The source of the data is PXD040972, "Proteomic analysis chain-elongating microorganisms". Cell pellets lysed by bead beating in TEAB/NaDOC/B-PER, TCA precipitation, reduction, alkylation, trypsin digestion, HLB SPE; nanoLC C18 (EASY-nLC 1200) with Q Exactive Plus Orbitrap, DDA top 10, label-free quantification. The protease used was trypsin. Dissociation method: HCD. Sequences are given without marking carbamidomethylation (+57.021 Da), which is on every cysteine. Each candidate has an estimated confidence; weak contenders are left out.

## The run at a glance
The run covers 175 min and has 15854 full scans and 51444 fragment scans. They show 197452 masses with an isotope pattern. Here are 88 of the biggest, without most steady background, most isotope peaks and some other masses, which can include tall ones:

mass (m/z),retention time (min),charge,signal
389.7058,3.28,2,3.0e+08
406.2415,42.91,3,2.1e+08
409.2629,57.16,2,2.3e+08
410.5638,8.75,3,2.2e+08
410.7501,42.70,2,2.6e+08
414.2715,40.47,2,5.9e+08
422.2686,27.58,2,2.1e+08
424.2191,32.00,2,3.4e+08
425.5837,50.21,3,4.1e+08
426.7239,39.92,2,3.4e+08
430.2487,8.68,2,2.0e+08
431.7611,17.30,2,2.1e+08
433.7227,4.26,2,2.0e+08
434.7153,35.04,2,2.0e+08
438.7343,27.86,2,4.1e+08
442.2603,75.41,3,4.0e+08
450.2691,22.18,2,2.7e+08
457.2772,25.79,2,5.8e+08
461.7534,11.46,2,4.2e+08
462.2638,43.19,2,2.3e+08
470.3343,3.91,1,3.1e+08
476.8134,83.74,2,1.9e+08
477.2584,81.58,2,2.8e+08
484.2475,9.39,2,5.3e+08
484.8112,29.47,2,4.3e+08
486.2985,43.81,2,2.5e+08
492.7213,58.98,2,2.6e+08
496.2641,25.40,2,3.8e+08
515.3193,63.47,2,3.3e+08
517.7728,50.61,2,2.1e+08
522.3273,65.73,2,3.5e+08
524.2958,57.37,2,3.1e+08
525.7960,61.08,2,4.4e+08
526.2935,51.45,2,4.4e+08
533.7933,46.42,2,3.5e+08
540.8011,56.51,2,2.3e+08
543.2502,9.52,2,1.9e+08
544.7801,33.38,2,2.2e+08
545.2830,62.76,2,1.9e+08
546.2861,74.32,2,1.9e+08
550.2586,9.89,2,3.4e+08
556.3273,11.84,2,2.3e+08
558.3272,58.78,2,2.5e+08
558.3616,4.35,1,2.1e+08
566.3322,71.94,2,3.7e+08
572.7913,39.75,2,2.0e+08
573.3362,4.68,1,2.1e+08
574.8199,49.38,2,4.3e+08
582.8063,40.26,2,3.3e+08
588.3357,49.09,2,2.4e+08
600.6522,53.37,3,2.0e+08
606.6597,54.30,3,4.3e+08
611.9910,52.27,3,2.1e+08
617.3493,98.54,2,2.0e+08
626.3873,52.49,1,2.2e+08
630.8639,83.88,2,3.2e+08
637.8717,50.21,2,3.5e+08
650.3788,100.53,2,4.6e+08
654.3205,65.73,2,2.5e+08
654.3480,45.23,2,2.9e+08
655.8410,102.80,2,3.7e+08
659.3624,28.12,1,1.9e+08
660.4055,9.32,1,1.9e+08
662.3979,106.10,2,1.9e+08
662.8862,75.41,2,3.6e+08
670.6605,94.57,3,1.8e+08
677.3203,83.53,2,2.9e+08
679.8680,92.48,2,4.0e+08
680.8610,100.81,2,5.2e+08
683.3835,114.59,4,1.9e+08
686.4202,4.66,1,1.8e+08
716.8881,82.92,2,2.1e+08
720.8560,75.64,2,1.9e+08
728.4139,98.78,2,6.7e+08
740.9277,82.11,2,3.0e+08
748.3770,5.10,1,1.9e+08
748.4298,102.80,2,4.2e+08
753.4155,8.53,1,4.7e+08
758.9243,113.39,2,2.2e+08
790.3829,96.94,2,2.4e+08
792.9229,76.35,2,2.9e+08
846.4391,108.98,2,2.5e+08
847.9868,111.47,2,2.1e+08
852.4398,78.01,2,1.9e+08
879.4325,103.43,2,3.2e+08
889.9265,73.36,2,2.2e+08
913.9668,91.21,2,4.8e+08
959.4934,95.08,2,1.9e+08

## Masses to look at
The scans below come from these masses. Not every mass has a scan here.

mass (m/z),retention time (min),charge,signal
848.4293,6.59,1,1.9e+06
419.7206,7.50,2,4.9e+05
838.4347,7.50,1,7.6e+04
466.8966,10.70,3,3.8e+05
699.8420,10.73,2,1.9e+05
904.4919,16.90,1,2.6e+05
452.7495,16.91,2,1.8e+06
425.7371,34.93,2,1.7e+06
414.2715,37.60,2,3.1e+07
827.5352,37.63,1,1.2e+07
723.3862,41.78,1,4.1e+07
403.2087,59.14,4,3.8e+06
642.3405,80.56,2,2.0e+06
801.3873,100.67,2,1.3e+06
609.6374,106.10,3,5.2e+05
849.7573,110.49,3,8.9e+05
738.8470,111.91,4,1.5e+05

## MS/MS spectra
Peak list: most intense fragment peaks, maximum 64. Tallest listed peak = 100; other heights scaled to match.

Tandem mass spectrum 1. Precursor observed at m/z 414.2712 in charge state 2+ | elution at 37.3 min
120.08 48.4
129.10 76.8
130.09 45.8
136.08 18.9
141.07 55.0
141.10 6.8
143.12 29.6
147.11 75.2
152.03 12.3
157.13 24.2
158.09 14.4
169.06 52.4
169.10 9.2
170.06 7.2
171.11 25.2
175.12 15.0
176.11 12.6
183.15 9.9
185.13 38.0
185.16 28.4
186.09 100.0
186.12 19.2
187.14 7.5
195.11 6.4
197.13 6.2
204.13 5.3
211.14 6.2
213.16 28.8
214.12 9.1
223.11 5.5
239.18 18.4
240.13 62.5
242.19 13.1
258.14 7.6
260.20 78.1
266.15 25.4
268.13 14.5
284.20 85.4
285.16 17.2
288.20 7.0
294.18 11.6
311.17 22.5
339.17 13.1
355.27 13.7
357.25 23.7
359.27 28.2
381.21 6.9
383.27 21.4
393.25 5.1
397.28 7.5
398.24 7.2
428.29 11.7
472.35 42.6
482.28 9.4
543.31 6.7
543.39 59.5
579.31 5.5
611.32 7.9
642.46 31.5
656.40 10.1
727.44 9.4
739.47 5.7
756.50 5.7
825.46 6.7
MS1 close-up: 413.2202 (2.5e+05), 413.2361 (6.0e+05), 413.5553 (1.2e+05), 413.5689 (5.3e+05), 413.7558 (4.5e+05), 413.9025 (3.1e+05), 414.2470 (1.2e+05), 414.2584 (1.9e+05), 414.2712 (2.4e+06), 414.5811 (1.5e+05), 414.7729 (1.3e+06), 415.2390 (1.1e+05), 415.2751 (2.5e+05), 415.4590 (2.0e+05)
Annotation:
  147.11 y1
  260.20 y2
  359.27 y3
  472.35 y4
  543.39 y5
  642.46 y6
  756.50 y7
  186.09 b2
  285.16 b3
  129.10 y1-H2O
  130.09 y1-NH3
  242.19 y2-H2O
  739.47 y7-NH3
  169.06 b2-NH3
  268.13 b3-NH3
  339.17 b4-NH3
  158.09 a2
  284.20 internal-VAL
  383.27 internal-VALV
  397.28 internal-ALVI
  398.24 internal-NVAL
Proposed sequence: ANVALVIK [0.98]

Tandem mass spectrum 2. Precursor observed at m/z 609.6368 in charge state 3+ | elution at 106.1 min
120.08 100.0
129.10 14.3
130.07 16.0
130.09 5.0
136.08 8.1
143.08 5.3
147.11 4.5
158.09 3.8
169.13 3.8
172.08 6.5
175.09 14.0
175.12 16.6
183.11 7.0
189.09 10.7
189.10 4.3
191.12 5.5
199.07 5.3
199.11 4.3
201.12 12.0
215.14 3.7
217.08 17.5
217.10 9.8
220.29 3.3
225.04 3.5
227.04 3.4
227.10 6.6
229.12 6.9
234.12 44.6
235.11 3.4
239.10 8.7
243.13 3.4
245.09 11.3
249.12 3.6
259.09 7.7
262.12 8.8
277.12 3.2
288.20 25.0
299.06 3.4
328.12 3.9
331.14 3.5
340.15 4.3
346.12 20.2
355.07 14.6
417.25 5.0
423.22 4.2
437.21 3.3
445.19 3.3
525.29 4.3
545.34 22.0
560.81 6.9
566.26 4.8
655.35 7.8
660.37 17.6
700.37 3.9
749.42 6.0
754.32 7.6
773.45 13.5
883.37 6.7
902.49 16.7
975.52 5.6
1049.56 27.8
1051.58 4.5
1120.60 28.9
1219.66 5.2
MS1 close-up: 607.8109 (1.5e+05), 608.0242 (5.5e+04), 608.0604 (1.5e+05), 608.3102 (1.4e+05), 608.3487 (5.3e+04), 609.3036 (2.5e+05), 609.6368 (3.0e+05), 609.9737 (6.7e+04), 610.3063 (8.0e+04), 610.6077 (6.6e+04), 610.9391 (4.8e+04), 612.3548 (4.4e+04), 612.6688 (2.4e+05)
Annotation:
  175.12 y1
  288.20 y2
  417.25 y3
  545.34 y4
  660.37 y5
  773.45 y6
  902.49 y7
  1049.56 y8
  525.29 y8²⁺
  1120.60 y9
  560.81 y9²⁺
  1219.66 y10
  262.12 b2
  158.09 y1-NH3
  245.09 b2-NH3
  331.14 b3-H2O
  234.12 a2
  189.09 internal-SE-CO
  199.07 internal-SE-H2O
  201.12 internal-EV-CO
  215.14 internal-EI-CO
  217.08 internal-SE
  217.10 internal-FS-H2O
  229.12 internal-EV
  235.11 internal-FS
  243.13 internal-EI
  249.12 internal-FE-CO
  259.09 internal-EE
  277.12 internal-FE
  328.12 internal-SEE-H2O
  346.12 internal-SEE
  445.19 internal-SEEV
  120.08 imm F
Proposed sequence: NFSEEVAFEIDKEIR as its M+1 isotope [0.99]

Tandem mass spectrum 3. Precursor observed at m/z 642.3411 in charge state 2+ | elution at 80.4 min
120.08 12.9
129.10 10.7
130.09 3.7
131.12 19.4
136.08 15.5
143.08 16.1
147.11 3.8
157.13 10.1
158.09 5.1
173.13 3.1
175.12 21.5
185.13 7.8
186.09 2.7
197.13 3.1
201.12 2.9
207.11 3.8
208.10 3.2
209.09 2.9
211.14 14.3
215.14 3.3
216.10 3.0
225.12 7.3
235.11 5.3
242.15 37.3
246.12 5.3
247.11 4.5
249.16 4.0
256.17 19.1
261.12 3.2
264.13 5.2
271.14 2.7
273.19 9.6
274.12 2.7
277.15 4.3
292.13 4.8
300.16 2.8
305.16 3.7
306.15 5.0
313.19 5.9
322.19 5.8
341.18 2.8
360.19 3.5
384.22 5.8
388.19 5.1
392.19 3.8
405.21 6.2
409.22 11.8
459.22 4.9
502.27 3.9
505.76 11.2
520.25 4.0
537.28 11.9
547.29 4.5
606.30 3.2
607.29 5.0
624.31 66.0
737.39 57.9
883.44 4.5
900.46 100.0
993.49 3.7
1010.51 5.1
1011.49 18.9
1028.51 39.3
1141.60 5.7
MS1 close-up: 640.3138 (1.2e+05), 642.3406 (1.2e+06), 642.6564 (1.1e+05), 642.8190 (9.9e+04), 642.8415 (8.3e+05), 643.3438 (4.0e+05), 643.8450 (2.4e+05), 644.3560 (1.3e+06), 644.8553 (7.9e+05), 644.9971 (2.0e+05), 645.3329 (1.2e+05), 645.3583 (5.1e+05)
Annotation:
  175.12 y1
  322.19 y2
  409.22 y3
  537.28 y4
  624.31 y5
  737.39 y6
  900.46 y7
  1028.51 y8
  1141.60 y9
  143.08 b2
  256.17 b3
  384.22 b4
  547.29 b5
  158.09 y1-NH3
  305.16 y2-NH3
  392.19 y3-NH3
  520.25 y4-NH3
  606.30 y5-H2O
  607.29 y5-NH3
  360.19 y6-H2O²⁺
  1010.51 y8-H2O
  1011.49 y8-NH3
  505.76 y8-H2O²⁺
  157.13 internal-AL-CO
  173.13 internal-LS-CO
  185.13 internal-AL
  201.12 internal-LS
  207.11 internal-SF-CO
  216.10 internal-SQ
  235.11 internal-SF
  242.15 internal-LQ
  249.16 internal-YL-CO
  264.13 internal-QY-CO
  277.15 internal-YL
  292.13 internal-QY
  313.19 internal-ALQ
  405.21 internal-LQY
  120.08 imm F
  136.08 imm Y
Proposed sequence: AALQYLSQSFR [0.99]

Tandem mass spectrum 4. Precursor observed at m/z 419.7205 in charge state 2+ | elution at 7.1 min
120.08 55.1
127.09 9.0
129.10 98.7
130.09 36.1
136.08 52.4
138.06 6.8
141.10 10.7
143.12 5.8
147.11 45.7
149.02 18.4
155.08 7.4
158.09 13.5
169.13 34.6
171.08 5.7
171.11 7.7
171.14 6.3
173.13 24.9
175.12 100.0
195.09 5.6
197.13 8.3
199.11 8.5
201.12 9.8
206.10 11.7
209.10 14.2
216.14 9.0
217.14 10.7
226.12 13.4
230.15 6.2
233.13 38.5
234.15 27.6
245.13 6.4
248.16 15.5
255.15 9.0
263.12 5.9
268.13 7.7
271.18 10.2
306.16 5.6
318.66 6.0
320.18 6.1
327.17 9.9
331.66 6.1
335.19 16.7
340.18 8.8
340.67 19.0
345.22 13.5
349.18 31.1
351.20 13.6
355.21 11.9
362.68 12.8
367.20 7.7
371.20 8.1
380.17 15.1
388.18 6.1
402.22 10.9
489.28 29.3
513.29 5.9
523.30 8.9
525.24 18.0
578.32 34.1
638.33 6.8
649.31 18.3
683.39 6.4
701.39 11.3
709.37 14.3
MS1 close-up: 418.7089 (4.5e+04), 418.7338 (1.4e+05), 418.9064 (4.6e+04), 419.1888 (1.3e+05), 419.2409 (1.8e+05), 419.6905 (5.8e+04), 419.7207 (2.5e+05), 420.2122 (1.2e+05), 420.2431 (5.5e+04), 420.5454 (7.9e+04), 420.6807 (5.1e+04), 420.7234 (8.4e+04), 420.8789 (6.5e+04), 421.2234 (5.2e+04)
Annotation:
  147.11 y1
  234.15 y2
  335.19 y3
  578.32 y6
  129.10 y1-H2O
  130.09 y1-NH3
  216.14 y2-H2O
  197.13 b2-CH4SO
  233.13 a2
Proposed sequence: M[+15.9949]IGSVTSK [0.98]

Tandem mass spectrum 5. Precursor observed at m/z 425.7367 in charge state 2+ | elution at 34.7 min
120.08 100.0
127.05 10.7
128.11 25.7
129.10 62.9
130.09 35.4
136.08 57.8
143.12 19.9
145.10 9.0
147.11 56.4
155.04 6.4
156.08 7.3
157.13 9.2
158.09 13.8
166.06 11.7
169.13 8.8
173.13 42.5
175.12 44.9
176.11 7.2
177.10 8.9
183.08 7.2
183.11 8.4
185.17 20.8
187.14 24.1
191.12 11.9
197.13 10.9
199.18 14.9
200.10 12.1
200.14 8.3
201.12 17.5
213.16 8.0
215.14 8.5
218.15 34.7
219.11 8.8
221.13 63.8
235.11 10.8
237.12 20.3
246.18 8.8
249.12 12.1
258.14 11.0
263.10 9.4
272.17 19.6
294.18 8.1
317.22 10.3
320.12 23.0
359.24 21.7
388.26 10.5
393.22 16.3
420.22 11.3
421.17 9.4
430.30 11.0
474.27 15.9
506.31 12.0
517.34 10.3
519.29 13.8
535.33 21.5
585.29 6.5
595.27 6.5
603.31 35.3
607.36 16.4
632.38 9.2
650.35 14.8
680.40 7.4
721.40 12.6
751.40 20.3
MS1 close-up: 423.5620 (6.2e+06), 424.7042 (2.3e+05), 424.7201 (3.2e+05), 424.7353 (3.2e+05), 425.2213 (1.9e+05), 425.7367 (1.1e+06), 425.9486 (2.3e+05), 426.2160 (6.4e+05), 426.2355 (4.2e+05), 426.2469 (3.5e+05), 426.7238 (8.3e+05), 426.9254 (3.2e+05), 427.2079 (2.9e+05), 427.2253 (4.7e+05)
Annotation:
  147.11 y1
  218.15 y2
  388.26 y4
  535.33 y5
  650.35 y6
  751.40 y7
  201.12 b2
  129.10 y1-H2O
  130.09 y1-NH3
  200.14 y2-H2O
  183.11 b2-H2O
  173.13 a2
  320.12 internal-DFG
  421.17 internal-TDFG
  120.08 imm F
Proposed sequence: VTDFGIAK [0.95]

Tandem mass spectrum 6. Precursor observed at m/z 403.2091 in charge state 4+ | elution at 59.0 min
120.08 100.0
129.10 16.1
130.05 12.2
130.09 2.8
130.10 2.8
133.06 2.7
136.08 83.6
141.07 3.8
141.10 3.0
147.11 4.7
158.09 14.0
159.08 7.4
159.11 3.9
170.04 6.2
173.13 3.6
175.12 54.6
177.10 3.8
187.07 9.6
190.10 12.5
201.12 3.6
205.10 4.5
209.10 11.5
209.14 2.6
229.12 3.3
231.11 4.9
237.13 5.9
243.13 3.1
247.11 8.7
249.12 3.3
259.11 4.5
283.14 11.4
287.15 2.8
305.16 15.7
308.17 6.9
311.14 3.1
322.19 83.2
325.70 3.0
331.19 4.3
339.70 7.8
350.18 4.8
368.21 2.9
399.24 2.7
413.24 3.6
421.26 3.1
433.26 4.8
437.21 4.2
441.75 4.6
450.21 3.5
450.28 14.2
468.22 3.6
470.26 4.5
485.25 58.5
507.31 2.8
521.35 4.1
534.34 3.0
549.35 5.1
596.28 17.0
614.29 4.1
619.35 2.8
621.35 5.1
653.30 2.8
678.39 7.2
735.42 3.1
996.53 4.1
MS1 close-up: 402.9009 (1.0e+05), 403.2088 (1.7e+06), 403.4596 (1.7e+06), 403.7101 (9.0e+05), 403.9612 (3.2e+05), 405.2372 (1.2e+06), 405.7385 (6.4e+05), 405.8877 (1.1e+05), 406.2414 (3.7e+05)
Annotation: no assignments
Proposed sequence: none found

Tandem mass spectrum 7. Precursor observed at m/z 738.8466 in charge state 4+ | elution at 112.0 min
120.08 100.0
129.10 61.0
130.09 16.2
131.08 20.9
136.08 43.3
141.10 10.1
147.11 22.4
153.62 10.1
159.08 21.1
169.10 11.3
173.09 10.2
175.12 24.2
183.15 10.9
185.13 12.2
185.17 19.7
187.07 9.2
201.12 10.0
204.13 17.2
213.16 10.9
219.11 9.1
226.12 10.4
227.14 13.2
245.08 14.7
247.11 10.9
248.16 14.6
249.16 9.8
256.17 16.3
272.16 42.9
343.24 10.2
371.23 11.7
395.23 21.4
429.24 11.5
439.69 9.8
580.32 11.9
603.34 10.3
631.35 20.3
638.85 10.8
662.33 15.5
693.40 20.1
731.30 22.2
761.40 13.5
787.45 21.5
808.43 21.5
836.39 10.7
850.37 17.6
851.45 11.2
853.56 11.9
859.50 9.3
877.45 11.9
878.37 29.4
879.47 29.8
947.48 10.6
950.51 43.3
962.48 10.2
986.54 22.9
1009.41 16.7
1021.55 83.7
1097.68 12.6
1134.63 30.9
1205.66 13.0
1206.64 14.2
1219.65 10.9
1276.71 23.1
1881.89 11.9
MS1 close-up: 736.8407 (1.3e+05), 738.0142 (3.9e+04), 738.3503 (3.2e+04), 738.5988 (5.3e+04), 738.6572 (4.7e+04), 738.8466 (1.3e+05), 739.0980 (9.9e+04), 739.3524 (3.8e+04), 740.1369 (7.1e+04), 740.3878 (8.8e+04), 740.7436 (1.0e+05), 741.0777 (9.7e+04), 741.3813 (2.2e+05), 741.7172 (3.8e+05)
Annotation:
  147.11 y1
  248.16 y2
  395.23 y3
  851.45 y7
  1021.55 y9
  731.30 b6
  878.37 b7
  439.69 b7²⁺
  1009.41 b8
  129.10 y1-H2O
  130.09 y1-NH3
  850.37 a7
  120.08 imm F
  136.08 imm Y
Proposed sequence: DTERDNFMTAEEAKEYGLIDEVFTK as its M+1 isotope [0.90]

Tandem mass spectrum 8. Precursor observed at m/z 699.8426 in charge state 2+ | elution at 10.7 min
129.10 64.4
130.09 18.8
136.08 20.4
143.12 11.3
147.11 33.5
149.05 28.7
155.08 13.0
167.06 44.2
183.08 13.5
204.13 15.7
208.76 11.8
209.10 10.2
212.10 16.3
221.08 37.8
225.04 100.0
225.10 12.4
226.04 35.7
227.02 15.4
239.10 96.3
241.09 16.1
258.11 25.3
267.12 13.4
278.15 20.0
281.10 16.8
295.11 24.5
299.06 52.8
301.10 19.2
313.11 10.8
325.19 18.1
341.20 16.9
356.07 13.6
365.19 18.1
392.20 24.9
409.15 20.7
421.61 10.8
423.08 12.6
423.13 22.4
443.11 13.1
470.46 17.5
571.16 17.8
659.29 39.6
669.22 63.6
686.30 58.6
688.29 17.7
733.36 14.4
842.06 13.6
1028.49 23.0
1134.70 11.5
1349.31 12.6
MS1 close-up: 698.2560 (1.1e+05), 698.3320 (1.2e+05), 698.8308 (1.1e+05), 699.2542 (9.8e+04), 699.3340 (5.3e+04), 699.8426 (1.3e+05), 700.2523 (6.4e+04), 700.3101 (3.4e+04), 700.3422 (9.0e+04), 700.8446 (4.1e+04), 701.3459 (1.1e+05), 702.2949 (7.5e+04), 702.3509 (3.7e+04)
Annotation:
  147.11 y1
  204.13 y2
  341.20 y3
  733.36 y6
  1028.49 y9
  258.11 b3
  129.10 y1-H2O
  130.09 y1-NH3
  183.08 b2-H2O
  136.08 imm Y
Proposed sequence: EAGLASHYTQHGK [0.85]

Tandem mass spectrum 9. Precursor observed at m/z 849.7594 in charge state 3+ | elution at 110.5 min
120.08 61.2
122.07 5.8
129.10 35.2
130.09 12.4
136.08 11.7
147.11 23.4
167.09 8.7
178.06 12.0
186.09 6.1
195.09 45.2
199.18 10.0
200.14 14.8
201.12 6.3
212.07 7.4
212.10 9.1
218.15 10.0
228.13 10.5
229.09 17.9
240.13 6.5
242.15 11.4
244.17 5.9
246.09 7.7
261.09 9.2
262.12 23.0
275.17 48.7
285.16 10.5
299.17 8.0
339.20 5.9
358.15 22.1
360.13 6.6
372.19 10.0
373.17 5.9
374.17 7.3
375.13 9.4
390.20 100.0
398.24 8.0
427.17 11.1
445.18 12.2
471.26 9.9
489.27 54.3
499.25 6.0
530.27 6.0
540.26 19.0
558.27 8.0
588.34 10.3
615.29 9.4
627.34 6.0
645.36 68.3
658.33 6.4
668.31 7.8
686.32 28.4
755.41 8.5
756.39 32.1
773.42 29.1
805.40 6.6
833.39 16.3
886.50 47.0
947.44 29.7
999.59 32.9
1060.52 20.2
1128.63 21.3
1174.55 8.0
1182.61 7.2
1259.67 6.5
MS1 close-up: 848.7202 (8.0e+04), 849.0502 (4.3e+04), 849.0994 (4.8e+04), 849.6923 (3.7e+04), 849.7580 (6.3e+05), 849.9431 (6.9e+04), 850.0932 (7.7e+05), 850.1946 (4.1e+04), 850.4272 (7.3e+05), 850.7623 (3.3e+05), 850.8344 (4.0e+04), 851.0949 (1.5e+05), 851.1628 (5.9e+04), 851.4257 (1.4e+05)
Annotation:
  147.11 y1
  218.15 y2
  275.17 y3
  390.20 y4
  489.27 y5
  645.36 y7
  773.42 y8
  886.50 y9
  999.59 y10
  1128.63 y11
  1259.67 y12
  195.09 b2
  358.15 b3
  445.18 b4
  558.27 b5
  615.29 b6
  686.32 b7
  833.39 b8
  947.44 b9
  1060.52 b10
  129.10 y1-H2O
  130.09 y1-NH3
  200.14 y2-H2O
  201.12 y2-NH3
  372.19 y4-H2O
  373.17 y4-NH3
  756.39 y8-NH3
  427.17 b4-H2O
  540.26 b5-H2O
  668.31 b7-H2O
  167.09 a2
  530.27 a5
  658.33 a7
  805.40 a8
  186.09 internal-QG
  228.13 internal-NI
  229.09 internal-NN
  242.15 internal-IQ
  246.09 internal-NM
  261.09 internal-ME
  262.12 internal-FN
  285.16 internal-QGV
  299.17 internal-IQG
  360.13 internal-NNM
  375.13 internal-NME
  398.24 internal-IQGV
  120.08 imm F
  136.08 imm Y
Proposed sequence: GHYSIGAFNINNMEIIQGVVN[+0.9840]GAK [0.99]

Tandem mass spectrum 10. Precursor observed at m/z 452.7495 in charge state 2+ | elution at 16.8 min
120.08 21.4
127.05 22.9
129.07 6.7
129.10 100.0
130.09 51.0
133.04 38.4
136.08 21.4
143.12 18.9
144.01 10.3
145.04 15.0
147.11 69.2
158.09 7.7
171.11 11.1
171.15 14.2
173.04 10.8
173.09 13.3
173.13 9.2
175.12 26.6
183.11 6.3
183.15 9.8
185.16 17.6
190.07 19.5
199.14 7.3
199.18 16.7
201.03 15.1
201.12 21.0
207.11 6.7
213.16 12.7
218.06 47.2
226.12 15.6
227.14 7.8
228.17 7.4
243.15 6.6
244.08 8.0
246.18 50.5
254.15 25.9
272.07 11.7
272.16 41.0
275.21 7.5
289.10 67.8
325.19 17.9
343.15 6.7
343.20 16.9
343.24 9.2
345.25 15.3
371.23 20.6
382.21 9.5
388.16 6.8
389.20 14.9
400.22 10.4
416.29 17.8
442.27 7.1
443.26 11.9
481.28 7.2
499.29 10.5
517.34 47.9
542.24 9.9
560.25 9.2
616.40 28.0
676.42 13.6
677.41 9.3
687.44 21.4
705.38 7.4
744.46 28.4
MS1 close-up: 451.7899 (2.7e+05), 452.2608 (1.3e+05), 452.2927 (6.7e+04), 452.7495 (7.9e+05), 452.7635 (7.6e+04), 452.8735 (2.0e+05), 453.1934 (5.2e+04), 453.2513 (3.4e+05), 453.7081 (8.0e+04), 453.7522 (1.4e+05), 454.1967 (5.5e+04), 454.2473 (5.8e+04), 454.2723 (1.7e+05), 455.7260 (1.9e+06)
Annotation:
  147.11 y1
  246.18 y2
  345.25 y3
  416.29 y4
  517.34 y5
  616.40 y6
  687.44 y7
  744.46 y8
  218.06 b2
  289.10 b3
  388.16 b4
  560.25 b6
  129.10 y1-H2O
  130.09 y1-NH3
  228.17 y2-H2O
  542.24 b6-H2O
  133.04 a1
  190.07 a2
  129.07 internal-GA
  143.12 internal-AV-CO
  171.11 internal-AV
  171.15 internal-VV-CO
  173.09 internal-TA
  173.13 internal-VT-CO
  183.11 internal-VT-H2O
  199.14 internal-VV
  201.12 internal-VT
  254.15 internal-AVT-H2O
  272.16 internal-AVT
  343.20 internal-AVTA
  371.23 internal-VTAV
Proposed sequence: CGAVTAVVK [0.99]

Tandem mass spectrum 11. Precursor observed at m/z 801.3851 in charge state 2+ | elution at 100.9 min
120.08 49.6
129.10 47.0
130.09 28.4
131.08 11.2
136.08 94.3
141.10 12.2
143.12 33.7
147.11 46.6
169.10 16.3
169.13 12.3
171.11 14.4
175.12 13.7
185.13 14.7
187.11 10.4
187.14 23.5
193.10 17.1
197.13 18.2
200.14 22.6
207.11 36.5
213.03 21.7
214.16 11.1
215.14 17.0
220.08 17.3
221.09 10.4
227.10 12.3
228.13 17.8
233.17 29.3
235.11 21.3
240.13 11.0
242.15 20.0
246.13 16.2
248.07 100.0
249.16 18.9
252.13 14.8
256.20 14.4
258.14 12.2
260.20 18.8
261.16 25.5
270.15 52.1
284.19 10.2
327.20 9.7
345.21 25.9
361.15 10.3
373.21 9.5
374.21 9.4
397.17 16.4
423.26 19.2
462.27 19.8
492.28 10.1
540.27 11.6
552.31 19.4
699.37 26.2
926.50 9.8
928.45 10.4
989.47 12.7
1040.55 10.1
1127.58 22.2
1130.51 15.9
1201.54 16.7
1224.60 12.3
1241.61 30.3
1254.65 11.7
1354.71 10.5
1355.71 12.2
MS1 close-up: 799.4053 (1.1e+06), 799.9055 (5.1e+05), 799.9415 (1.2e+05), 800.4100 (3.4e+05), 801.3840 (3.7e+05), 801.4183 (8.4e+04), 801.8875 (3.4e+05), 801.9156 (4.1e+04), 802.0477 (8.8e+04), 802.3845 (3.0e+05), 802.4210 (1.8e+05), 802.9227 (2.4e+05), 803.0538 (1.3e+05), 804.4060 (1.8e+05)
Annotation:
  147.11 y1
  260.20 y2
  423.26 y3
  552.31 y4
  699.37 y5
  926.50 y7
  1040.55 y8
  1127.58 y9
  1241.61 y10
  1354.71 y11
  248.07 b2
  361.15 b3
  129.10 y1-H2O
  130.09 y1-NH3
  1224.60 y10-NH3
  220.08 a2
  120.08 imm F
  136.08 imm Y
  1355.71 y11 isotope
Proposed sequence: SCINSNNLFEYLK [0.99]

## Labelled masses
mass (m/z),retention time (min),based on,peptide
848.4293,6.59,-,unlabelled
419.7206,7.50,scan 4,M[+15.9949]IGSVTSK
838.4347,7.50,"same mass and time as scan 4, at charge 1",M[+15.9949]IGSVTSK
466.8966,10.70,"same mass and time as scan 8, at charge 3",EAGLASHYTQHGK
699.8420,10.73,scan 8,EAGLASHYTQHGK
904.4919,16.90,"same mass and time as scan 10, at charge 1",CGAVTAVVK
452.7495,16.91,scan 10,CGAVTAVVK
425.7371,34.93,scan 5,VTDFGIAK
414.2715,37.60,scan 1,ANVALVIK
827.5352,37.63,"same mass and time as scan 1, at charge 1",ANVALVIK
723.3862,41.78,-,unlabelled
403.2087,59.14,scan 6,unlabelled
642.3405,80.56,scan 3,AALQYLSQSFR
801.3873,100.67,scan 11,SCINSNNLFEYLK
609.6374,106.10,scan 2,NFSEEVAFEIDKEIR as its M+1 isotope
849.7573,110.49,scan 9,GHYSIGAFNINNMEIIQGVVN[+0.9840]GAK
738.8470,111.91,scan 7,DTERDNFMTAEEAKEYGLIDEVFTK as its M+1 isotope